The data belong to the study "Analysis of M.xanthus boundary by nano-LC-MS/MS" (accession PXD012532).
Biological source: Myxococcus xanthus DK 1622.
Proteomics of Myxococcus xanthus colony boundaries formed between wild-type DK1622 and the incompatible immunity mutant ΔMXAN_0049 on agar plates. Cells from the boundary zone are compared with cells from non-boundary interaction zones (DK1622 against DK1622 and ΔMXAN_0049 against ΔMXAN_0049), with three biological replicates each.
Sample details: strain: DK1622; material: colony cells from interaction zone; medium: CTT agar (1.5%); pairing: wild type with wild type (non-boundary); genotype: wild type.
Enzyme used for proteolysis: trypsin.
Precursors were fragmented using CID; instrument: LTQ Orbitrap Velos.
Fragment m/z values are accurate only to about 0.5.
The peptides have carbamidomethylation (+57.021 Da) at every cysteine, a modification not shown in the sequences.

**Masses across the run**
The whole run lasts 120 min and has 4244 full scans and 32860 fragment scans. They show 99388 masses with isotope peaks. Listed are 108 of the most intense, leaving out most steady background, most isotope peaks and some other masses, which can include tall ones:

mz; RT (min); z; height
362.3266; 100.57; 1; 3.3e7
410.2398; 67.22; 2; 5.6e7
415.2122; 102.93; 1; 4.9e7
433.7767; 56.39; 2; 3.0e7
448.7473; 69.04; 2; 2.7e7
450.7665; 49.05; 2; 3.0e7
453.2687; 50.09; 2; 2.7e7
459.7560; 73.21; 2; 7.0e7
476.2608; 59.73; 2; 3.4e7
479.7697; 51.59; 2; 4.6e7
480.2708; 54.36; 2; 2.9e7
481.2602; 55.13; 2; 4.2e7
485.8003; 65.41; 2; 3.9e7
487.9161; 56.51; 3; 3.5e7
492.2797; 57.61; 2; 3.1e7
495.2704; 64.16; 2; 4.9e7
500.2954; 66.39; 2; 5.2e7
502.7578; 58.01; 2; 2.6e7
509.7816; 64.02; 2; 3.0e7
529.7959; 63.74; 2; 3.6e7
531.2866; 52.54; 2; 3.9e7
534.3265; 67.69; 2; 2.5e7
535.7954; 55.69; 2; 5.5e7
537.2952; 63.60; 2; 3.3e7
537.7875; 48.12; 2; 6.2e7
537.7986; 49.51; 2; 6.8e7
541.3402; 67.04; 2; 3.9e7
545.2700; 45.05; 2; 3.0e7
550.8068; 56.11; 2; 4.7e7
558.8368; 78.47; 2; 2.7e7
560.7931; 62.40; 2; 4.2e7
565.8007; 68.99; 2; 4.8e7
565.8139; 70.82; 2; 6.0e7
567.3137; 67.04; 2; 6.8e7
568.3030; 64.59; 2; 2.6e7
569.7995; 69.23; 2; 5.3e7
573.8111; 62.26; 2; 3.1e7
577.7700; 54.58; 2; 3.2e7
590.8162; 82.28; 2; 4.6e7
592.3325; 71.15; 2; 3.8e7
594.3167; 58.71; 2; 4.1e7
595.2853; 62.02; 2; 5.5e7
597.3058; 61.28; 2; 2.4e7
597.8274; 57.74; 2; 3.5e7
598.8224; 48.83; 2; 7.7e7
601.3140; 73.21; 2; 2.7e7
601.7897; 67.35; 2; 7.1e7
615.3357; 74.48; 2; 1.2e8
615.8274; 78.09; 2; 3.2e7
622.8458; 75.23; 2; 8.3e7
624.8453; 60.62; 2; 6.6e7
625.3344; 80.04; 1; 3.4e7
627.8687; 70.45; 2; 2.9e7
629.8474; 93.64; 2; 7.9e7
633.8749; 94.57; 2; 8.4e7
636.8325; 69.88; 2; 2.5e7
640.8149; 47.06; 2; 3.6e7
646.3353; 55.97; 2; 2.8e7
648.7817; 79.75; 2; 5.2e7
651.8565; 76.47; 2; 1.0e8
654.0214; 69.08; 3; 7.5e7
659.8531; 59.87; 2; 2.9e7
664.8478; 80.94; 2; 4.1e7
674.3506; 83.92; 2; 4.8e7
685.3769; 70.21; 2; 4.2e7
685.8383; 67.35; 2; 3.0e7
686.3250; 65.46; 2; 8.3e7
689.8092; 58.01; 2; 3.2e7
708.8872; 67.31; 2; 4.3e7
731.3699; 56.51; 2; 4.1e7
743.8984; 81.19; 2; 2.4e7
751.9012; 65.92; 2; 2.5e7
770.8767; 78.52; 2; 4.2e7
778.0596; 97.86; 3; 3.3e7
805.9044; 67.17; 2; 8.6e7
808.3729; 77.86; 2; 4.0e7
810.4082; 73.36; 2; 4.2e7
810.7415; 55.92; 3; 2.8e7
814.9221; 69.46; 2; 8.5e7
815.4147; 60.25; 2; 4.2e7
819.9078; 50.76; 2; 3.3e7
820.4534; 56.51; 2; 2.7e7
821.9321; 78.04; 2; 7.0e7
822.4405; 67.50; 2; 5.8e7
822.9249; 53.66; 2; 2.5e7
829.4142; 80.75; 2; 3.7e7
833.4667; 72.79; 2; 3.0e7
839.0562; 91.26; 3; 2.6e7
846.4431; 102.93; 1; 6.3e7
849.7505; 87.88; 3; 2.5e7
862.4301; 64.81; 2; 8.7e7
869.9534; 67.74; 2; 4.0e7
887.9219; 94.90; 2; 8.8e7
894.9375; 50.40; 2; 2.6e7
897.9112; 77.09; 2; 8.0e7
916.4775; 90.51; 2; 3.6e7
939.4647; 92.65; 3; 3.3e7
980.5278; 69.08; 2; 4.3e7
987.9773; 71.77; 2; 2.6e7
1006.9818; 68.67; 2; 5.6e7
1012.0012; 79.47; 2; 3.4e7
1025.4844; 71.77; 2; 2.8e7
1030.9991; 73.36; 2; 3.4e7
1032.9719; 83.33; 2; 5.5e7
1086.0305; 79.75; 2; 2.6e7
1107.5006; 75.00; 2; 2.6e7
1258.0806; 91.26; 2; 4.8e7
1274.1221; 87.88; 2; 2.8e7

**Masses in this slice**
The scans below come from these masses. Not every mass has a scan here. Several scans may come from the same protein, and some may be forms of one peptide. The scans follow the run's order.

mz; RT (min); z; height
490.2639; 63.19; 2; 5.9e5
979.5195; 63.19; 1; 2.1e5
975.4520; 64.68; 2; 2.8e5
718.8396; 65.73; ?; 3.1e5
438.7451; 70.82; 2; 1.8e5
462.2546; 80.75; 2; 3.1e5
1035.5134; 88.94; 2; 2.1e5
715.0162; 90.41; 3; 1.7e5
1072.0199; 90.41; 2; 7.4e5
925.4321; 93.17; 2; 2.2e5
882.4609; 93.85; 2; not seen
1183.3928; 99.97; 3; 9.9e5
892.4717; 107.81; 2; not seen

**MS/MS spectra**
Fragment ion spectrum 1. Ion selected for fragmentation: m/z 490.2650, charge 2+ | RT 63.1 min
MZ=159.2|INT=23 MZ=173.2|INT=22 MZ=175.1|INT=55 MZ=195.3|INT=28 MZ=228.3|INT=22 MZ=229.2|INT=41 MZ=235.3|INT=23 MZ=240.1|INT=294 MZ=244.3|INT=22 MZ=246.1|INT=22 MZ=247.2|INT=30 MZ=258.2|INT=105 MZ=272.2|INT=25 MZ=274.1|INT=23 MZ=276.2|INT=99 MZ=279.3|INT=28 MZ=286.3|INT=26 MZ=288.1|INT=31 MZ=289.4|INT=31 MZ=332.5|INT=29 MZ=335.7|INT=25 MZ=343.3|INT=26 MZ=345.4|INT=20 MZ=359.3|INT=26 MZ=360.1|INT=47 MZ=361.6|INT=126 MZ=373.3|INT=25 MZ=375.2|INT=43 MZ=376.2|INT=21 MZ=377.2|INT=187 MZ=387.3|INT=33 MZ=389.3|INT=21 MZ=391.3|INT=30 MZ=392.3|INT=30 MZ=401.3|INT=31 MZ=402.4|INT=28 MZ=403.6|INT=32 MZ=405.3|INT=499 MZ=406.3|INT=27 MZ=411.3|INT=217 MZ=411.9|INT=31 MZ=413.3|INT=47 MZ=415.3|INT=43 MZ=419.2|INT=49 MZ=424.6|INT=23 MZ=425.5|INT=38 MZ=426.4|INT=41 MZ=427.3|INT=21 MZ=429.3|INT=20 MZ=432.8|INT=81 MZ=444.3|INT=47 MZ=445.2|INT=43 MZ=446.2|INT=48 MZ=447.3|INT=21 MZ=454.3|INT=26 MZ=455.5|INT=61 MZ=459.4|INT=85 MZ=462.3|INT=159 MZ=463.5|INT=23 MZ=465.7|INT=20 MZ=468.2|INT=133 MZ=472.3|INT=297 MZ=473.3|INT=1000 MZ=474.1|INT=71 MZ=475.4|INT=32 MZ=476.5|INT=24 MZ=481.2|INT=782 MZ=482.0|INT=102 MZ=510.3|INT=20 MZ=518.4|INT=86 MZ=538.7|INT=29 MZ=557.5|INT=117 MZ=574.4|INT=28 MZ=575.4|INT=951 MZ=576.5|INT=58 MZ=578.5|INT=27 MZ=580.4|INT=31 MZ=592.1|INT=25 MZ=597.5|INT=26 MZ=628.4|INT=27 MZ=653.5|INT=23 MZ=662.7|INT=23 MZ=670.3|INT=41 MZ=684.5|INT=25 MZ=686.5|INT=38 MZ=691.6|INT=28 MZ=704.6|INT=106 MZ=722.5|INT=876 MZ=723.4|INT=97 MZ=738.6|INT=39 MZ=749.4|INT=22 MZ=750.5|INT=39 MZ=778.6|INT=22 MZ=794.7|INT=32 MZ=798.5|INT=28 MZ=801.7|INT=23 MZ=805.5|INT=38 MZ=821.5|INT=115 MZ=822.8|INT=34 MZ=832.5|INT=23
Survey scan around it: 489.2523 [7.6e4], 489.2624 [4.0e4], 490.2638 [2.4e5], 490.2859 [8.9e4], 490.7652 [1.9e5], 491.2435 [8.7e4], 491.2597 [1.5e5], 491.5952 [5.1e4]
Fragment annotation:
  276.2 y2 +TR
  518.4 y4 +LE
  575.4 y5 +G
  722.5 y6 +F
  821.5 y7 +V
  411.3 y7(2+)
  159.2 b2 +GT
  258.2 b3 +V
  462.3 b5 +FG
  805.5 b8 +LET
  240.1 b3-H2O
  444.3 b5-H2O
  377.2 a4
  405.3 y3 or b4
  481.2 p-H2O(2+)
  463.5 b5+i
  576.5 y5+i
  723.4 y6+i
Sequences that fit: {"GTVFGLETR": "99%"}
Source protein: coproporphyrinogen oxidase (hemF, Q1CXJ4)

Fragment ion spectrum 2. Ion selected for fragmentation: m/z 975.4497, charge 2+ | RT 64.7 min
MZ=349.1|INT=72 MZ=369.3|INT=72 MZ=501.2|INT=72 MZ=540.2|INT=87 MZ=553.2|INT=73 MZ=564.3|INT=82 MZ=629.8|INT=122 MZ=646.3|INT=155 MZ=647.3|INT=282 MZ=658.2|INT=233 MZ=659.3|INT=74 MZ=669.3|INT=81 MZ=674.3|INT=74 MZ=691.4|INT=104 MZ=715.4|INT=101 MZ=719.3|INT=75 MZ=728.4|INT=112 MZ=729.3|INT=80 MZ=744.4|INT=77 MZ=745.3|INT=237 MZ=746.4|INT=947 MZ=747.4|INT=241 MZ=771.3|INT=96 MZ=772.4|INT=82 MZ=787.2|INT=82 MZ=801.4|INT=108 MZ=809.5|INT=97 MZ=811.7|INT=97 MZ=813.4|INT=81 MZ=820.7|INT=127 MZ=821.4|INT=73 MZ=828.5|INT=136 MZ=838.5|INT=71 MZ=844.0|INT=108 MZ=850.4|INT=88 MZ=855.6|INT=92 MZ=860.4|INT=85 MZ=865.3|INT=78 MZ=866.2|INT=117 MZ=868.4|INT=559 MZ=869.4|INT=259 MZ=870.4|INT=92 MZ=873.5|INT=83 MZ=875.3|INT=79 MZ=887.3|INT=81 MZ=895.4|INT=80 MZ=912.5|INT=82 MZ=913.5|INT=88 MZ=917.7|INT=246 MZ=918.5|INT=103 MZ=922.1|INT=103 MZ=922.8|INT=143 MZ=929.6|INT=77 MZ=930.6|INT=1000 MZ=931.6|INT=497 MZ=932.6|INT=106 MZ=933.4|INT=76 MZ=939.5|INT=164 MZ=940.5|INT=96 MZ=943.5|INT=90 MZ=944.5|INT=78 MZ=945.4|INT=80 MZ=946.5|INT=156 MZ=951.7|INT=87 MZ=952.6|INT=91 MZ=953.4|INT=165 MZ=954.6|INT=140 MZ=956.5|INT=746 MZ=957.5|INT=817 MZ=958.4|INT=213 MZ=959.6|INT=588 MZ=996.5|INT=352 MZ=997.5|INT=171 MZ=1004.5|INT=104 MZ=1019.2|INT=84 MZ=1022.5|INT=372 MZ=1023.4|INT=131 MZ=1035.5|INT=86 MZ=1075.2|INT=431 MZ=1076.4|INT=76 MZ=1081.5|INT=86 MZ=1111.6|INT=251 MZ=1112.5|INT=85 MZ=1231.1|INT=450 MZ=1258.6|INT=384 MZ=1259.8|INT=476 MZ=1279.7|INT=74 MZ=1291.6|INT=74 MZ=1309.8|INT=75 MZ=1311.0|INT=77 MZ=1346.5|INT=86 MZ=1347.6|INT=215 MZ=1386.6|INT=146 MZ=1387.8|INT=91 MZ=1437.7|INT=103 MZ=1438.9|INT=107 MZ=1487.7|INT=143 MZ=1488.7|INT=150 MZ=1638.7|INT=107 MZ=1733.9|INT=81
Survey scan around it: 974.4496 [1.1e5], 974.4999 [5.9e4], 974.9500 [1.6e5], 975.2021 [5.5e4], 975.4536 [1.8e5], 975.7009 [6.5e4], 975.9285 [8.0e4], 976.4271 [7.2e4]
Fragment annotation:
  369.3 y3 +HGR
  658.2 y5 +CE
  771.3 y6 +I
  868.4 y7 +P
  996.5 y8 +Q
  1111.6 y9 +D
  1258.6 y10 +F
  629.8 y10(2+)
  1386.6 y11 +Q
  1487.7 y12 +T
  744.4 y12(2+)
  946.5 y15(2+) +YQI
  349.1 b3 +GYQ
  691.4 b6 +ITQ
  838.5 b7 +F
  953.4 b8 +D
  1081.5 b9 +Q
  1291.6 b11 +PI
  850.4 y7-H2O
  674.3 b6-NH3
  821.4 b7-NH3
  659.3 y5+i
  869.4 y7+i
  997.5 y8+i
  1112.5 y9+i
  1387.8 y11+i
  1488.7 y12+i
Sequences that fit: {"GYQITQFDQPICEHGR at M+1": "99%"}
Source protein: Aspartyl/glutamyl-tRNA(Asn/Gln) amidotransferase subunit B (gatB, Q1DCA2)

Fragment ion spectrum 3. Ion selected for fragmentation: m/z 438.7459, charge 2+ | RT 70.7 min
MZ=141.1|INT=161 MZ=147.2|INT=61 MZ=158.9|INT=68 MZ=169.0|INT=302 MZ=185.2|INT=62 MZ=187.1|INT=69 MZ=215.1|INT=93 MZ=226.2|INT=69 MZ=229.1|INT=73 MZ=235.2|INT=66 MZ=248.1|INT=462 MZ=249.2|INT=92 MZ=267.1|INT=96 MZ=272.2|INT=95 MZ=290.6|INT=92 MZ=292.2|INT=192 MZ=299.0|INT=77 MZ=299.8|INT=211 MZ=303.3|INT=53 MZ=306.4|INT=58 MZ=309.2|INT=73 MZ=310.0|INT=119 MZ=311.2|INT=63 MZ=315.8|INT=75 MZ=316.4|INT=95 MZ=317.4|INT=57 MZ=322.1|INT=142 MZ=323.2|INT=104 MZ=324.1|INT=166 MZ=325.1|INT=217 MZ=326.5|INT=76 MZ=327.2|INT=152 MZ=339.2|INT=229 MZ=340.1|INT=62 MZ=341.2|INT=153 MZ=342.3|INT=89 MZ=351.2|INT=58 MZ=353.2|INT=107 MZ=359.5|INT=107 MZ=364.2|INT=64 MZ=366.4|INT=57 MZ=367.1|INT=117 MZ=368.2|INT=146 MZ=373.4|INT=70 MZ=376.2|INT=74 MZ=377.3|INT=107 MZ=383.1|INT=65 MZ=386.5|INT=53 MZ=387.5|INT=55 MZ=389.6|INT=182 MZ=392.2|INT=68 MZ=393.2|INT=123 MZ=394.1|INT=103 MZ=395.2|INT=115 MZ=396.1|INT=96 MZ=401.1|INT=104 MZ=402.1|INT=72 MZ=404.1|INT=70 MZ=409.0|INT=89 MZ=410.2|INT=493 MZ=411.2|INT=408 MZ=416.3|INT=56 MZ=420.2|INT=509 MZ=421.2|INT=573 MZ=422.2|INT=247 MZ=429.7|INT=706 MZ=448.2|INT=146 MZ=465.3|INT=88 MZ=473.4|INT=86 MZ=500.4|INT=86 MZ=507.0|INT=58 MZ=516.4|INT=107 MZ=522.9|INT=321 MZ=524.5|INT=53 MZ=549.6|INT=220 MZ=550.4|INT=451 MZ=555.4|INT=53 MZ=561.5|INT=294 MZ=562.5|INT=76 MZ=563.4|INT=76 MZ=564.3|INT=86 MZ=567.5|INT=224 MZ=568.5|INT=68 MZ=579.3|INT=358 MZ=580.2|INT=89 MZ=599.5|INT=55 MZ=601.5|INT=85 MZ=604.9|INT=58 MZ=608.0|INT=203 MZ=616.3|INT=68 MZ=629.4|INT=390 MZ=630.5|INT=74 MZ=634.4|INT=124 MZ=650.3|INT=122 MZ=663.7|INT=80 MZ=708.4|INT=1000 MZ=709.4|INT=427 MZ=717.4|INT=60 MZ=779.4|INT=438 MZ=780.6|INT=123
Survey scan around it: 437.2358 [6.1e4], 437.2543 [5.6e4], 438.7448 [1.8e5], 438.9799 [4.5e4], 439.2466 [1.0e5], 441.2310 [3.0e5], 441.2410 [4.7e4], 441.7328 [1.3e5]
Fragment annotation:
  147.2 y1 +K
  248.1 y2 +T
  377.3 y3 +E
  448.2 y4 +A
  708.4 y6 +FL
  779.4 y7 +A
  169.0 b2 +PA
  500.4 b5 +FLA
  629.4 b6 +E
  141.1 a2
  429.7 p-H2O(2+)
  630.5 b6+i
  709.4 y6+i
  780.6 y7+i
Sequences that fit: {"PAFLAETK": "99%"}
Source protein: Thioredoxin family protein (MXAN_1913, Q1DB16)

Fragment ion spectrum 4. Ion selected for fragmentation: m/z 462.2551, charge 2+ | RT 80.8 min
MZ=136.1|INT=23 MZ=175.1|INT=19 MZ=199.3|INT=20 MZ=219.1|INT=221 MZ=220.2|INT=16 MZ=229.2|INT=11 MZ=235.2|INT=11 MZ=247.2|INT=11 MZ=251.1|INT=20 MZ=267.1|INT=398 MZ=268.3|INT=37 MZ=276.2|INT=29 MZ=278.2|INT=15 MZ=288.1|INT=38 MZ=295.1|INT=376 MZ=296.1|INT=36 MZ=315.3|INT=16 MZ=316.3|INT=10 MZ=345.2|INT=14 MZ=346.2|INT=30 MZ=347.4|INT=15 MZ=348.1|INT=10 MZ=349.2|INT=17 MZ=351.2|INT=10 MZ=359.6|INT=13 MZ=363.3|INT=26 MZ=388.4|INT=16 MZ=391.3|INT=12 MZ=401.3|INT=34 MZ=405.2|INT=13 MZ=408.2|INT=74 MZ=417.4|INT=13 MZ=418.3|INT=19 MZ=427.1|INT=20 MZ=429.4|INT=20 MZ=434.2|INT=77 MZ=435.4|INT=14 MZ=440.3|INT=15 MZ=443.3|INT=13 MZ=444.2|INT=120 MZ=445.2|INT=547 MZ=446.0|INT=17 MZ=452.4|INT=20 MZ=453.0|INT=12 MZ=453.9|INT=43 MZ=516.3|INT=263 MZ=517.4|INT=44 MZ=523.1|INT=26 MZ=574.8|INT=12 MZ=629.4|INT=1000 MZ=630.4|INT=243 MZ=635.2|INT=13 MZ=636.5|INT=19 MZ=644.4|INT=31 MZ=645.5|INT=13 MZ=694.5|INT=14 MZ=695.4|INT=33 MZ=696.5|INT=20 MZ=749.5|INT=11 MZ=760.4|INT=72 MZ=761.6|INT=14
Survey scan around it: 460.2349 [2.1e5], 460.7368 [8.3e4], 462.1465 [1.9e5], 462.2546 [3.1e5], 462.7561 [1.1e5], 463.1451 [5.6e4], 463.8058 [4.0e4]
Fragment annotation:
  288.1 y2 +LR
  401.3 y3 +L
  516.3 y4 +D
  629.4 y5 +I
  760.4 y6 +M
  295.1 b2 +YM
  408.2 b3 +I
  523.1 b4 +D
  267.1 a2
  517.4 y4+i
  630.4 y5+i
  761.6 y6+i
Sequences that fit: {"YMIDLLR": "99%"}
Source protein: Fused isobutyryl-CoA mutase (icmF, Q1DA41)

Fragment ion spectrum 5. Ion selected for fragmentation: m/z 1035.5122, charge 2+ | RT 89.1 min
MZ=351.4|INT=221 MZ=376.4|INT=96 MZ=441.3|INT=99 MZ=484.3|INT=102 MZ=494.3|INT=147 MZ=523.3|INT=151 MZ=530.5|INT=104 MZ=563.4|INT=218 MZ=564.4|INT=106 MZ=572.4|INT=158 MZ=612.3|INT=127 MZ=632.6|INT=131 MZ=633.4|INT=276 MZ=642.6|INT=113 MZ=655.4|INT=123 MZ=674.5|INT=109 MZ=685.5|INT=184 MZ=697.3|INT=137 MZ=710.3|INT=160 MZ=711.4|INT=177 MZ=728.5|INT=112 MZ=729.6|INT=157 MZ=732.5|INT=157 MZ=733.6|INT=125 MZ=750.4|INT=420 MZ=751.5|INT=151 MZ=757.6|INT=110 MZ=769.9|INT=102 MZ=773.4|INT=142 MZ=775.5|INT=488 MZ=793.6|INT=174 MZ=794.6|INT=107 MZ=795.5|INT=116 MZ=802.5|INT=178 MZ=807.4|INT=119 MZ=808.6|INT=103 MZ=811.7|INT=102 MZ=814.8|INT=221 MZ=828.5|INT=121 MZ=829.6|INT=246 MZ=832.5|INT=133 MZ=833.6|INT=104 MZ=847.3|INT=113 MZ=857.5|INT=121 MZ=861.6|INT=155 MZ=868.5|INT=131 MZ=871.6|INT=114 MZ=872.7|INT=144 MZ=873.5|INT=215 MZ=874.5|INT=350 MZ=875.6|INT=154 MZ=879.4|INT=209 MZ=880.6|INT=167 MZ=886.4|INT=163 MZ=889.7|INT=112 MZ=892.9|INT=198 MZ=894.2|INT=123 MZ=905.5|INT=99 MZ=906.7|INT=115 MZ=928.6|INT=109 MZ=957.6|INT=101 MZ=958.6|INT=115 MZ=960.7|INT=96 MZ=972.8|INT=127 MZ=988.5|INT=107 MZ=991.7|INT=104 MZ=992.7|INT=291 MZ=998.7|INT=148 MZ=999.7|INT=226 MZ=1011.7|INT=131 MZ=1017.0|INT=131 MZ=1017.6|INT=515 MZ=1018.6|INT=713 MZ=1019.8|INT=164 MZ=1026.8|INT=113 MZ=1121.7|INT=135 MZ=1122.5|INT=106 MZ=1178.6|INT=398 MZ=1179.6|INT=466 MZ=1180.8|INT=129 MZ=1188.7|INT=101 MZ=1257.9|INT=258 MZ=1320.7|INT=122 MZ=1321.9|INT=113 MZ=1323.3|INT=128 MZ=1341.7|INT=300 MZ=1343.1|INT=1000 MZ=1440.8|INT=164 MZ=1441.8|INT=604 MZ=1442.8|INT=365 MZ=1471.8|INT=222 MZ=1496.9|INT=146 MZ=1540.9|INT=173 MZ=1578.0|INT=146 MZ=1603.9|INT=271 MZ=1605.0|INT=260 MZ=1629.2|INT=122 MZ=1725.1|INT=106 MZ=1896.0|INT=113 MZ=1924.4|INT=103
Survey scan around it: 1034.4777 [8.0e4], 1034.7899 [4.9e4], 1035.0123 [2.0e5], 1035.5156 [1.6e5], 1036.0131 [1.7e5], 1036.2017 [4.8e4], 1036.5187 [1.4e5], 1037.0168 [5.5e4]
Fragment annotation:
  750.4 y6
  879.4 y7 +E
  992.7 y8 +L
  1121.7 y9 +E
  1178.6 y10 +G
  1341.7 y11 +Y
  1440.8 y12 +V
  1320.7 b13
  612.3 b7-H2O
  711.4 b8-H2O
  874.5 b9-H2O
  1896.0 a18
  1026.8 p-H2O(2+)
  751.5 y6+i
  875.6 b9-H2O+i
  1122.5 y9+i
  1321.9 b13+i
Sequences that fit: {"AGVN[+0.9840]TSVVYGELEEQFAQK": "35%", "AGVNTSVVYGELEEQFAQK at M+1": "10%", "another sequence or form": "55%"}
Either deamidation, or the instrument picked a heavier isotope.
Source protein: coproporphyrinogen oxidase (hemF, Q1CXJ4), if the peptide is right

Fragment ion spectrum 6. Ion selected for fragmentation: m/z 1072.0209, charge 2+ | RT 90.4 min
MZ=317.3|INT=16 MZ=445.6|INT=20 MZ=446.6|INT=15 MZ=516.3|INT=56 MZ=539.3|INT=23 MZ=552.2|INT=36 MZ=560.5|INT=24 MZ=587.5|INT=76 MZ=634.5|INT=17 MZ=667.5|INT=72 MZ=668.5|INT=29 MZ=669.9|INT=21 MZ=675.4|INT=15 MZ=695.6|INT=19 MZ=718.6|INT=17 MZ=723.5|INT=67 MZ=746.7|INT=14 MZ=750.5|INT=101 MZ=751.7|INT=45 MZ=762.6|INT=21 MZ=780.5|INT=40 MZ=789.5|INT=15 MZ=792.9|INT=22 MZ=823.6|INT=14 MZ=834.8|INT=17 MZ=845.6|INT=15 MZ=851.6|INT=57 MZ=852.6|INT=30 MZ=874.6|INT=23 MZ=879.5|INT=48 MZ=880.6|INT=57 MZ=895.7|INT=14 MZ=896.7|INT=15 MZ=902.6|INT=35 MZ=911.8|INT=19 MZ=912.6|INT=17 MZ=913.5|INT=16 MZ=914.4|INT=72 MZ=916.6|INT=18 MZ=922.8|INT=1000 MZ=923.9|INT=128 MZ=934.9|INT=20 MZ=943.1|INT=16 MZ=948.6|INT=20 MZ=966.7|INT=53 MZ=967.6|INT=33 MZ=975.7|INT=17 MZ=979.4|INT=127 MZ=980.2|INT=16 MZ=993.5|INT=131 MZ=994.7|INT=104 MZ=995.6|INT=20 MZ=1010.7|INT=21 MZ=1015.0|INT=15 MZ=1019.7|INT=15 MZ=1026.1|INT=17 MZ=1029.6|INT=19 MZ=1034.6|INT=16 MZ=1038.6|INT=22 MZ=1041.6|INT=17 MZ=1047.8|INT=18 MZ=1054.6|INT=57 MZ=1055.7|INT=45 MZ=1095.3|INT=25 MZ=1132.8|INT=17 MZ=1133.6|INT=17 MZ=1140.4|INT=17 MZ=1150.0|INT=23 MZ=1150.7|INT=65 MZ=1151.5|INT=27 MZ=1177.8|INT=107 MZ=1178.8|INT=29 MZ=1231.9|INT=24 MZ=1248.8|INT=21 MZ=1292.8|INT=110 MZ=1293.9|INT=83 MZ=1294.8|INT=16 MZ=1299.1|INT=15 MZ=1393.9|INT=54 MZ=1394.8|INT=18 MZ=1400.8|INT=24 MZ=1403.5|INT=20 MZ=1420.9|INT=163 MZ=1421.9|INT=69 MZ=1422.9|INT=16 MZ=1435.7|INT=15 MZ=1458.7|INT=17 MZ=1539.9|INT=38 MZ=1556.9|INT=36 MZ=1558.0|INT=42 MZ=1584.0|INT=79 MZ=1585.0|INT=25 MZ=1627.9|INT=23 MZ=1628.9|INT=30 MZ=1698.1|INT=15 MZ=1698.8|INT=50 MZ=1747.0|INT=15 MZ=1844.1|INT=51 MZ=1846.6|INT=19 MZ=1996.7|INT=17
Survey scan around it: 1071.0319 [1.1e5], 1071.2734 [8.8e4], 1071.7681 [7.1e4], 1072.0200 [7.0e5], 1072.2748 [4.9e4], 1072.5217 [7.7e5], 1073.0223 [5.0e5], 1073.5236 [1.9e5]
Fragment annotation:
  587.5 y6
  750.5 y7 +Y
  879.5 y8 +E
  993.5 y9 +N
  1177.8 y11 +LA
  1292.8 y12 +D
  1420.9 y13 +Q
  1584.0 y14 +Y
  1844.1 y16 +PY
  922.8 y16(2+)
  979.4 y17(2+) +L
  560.5 b5
  723.5 b6 +Y
  851.6 b7 +Q
  966.7 b8 +D
  1150.7 b10 +LA
  1393.9 b12 +NE
  1556.9 b13 +Y
  1627.9 b14 +A
  1698.8 b15 +A
  1539.9 b13-NH3
  852.6 b7+i
  967.6 b8+i
  994.7 y9+i
  1151.5 b10+i
  1178.8 y11+i
  1293.9 y12+i
  1394.8 b12+i
  1421.9 y13+i
  1558.0 b13+i
  1585.0 y14+i
Sequences that fit: {"DALPYYQDLANEYAAQGLK": "99%"}
Source protein: Thioredoxin family protein (MXAN_1913, Q1DB16)

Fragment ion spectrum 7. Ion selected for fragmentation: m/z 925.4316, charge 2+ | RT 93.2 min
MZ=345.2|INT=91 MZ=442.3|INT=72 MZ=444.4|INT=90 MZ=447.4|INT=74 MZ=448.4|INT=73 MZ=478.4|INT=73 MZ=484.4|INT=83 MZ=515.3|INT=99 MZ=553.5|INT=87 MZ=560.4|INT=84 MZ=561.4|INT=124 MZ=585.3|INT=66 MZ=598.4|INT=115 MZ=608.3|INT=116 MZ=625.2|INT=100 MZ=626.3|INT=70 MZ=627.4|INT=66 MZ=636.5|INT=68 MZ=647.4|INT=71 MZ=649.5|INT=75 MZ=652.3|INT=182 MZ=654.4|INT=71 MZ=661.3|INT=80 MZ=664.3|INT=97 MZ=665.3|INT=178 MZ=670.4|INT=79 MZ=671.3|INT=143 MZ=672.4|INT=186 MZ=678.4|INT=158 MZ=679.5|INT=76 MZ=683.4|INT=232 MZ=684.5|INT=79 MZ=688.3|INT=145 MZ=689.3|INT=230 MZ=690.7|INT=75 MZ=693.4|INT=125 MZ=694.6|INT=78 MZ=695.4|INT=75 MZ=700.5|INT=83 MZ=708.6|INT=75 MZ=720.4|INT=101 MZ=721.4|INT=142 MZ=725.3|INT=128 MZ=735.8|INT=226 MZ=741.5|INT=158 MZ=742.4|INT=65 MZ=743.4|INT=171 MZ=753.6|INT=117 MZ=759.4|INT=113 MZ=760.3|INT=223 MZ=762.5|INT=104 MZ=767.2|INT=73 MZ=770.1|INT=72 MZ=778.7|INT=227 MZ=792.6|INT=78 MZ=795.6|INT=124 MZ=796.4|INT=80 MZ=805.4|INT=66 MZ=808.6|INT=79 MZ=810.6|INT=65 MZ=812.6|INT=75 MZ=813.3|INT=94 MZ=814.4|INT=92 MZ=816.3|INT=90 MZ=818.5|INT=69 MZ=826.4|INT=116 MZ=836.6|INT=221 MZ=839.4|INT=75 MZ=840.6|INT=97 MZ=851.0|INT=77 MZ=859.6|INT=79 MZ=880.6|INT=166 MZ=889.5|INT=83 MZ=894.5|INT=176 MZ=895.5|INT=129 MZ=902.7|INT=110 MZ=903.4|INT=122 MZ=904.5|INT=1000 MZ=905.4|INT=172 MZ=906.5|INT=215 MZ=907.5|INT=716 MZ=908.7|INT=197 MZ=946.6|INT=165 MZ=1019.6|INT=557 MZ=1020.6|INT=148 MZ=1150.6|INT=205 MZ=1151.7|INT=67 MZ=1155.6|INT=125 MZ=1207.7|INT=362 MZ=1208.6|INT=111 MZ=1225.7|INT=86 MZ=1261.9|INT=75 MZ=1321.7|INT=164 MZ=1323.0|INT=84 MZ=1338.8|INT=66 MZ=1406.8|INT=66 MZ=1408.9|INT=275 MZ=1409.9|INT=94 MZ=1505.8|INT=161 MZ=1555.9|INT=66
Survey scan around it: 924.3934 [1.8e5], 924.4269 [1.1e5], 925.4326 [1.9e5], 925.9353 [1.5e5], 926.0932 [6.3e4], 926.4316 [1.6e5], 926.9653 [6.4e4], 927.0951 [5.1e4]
Fragment annotation:
  345.2 y3 +LGR
  444.4 y4 +V
  515.3 y5 +A
  678.4 y6 +Y
  904.5 y8 +PE
  1019.6 y9 +D
  1150.6 y10 +M
  1207.7 y11 +G
  1321.7 y12 +N
  1408.9 y13 +S
  1555.9 y14 +F
  778.7 y14(2+)
  442.3 b3 +FFF
  700.5 b6 +SNG
  946.6 b8 +MD
  1406.8 b12
  1505.8 b13 +V
  683.4 b6-NH3
  1155.6 b10-NH3
  672.4 a6
  679.5 y6+i
  684.5 b6-NH3+i
  905.4 y8+i
  1020.6 y9+i
  1151.7 y10+i
  1208.6 y11+i
  1409.9 y13+i
Sequences that fit: {"FFFSNGMDPEYAVLGR": "99%"}
Source protein: Fused isobutyryl-CoA mutase (icmF, Q1DA41)

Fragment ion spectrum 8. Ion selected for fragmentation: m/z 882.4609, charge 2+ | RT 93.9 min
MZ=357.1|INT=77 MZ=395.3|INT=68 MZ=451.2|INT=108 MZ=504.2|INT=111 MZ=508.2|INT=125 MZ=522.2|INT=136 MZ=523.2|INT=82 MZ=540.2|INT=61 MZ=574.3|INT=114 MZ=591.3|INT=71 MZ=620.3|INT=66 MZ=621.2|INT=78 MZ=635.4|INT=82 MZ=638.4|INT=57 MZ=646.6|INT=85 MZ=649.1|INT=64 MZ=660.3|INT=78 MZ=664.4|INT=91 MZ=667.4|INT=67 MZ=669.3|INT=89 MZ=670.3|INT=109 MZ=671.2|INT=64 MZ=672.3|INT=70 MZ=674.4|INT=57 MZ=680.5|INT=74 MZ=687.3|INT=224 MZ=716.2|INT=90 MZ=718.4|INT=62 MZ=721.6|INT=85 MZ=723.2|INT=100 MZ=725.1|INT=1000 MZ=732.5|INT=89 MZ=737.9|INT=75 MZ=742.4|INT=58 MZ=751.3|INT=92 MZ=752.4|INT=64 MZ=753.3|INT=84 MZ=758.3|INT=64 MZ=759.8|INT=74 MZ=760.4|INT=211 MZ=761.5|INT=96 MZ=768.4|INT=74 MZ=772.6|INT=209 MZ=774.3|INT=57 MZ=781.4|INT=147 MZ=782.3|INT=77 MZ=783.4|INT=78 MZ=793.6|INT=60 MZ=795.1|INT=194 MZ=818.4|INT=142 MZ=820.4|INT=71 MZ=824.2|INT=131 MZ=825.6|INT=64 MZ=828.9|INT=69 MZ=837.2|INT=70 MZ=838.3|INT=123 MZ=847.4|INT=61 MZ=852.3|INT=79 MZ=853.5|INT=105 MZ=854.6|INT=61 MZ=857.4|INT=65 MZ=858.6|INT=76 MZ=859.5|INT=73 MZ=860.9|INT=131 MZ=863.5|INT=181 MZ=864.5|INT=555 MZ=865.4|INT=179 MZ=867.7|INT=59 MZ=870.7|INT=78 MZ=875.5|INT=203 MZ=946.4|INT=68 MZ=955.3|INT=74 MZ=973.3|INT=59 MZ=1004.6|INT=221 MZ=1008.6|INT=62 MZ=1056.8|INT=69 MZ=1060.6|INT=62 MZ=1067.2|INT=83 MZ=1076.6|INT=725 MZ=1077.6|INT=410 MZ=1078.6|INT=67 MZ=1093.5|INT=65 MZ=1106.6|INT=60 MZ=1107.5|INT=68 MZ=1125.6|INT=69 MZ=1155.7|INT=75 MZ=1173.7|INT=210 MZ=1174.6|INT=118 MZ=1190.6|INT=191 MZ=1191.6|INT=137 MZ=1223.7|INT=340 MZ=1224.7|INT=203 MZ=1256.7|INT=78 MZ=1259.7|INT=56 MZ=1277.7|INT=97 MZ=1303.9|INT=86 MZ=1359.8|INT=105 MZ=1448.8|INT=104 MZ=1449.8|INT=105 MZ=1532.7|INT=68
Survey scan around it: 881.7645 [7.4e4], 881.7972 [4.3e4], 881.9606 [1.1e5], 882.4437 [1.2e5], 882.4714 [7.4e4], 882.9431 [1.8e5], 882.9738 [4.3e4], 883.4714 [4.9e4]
Fragment annotation:
  357.1 y3 +PLK
  504.2 y4 +F
  660.3 y6 +GV
  1076.6 y10
  1223.7 y11 +F
  1448.8 y14 +PGA
  725.1 y14(2+)
  760.4 y15(2+) +A
  540.2 b6
  687.3 b7 +F
  1259.7 b13
  1277.7 y12-NH3
  395.3 b4-NH3
  451.2 b5-H2O
  522.2 b6-H2O
  669.3 b7-H2O
  670.3 b7-NH3
  1077.6 y10+i
  1224.7 y11+i
  1449.8 y14+i
Sequences that fit: {"ENAPGAFPFTAGVFPLK at M+1": "90%"}
Source protein: Fused isobutyryl-CoA mutase (icmF, Q1DA41)

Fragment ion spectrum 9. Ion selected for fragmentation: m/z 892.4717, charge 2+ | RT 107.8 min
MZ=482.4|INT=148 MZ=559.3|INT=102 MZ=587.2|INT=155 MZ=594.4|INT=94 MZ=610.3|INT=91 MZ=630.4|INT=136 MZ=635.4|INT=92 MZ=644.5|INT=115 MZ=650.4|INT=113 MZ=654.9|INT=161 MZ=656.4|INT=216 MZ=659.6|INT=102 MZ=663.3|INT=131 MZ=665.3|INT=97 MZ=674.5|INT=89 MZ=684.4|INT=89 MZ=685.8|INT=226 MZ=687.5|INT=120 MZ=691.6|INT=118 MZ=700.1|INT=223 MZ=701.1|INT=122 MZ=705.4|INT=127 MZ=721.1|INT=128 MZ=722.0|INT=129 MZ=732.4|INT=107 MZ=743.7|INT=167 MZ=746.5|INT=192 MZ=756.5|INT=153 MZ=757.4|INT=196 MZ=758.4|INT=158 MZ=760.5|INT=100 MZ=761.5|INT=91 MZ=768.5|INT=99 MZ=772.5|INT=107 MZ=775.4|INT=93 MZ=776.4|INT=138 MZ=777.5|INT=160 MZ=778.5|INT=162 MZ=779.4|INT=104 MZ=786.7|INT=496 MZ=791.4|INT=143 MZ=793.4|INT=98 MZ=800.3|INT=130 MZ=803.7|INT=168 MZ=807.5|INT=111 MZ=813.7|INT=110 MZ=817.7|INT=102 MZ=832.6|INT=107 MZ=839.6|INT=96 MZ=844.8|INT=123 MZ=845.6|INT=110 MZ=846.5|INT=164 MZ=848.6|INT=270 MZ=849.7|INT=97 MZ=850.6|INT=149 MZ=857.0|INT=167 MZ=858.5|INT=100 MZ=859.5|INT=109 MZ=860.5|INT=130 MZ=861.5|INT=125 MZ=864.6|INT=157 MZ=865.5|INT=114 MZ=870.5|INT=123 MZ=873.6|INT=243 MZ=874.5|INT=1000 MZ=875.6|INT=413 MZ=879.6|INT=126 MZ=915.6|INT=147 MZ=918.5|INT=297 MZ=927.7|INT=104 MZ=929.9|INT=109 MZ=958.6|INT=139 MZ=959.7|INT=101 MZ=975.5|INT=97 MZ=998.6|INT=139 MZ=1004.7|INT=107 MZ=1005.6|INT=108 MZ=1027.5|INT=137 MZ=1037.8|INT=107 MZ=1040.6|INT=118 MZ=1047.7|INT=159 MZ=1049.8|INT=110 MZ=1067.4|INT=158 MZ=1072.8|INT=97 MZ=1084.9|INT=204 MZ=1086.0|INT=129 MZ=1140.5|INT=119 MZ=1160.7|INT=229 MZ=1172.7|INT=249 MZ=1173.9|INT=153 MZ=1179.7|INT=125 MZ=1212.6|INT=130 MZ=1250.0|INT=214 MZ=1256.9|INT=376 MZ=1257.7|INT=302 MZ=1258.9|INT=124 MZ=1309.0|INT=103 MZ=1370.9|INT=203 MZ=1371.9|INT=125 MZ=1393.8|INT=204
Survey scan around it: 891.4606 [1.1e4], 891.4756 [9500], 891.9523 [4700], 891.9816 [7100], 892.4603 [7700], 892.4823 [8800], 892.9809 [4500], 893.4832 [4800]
Fragment annotation: no ion series assigned
Sequences that fit: unidentified

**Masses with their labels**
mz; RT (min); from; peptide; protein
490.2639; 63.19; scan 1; GTVFGLETR; hemF
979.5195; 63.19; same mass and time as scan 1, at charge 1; GTVFGLETR; hemF
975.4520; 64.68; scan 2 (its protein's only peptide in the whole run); GYQITQFDQPICEHGR at M+1; gatB (rests on one peptide)
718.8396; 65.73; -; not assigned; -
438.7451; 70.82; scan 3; PAFLAETK; Thioredoxin family protein (Q1DB16)
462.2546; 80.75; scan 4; YMIDLLR; icmF
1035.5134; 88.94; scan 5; AGVN[+0.9840]TSVVYGELEEQFAQK (only a guess); hemF, if the peptide is right
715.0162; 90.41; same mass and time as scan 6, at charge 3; DALPYYQDLANEYAAQGLK; Thioredoxin family protein (Q1DB16)
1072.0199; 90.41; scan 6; DALPYYQDLANEYAAQGLK; Thioredoxin family protein (Q1DB16)
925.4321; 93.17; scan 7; FFFSNGMDPEYAVLGR; icmF
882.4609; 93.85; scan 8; ENAPGAFPFTAGVFPLK at M+1; icmF
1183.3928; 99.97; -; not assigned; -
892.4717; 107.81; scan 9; not assigned; -

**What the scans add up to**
- Scans 3 and 6: 2 peptides of Thioredoxin family protein (MXAN_1913, Q1DB16). These scans cover residues 34-52 and 66-73 of its 136 residues.
- Scans 4, 7 and 8: 3 peptides of Fused isobutyryl-CoA mutase (icmF, Q1DA41). These scans cover residues 88-94, 590-606 and 884-899 of its 1155 residues.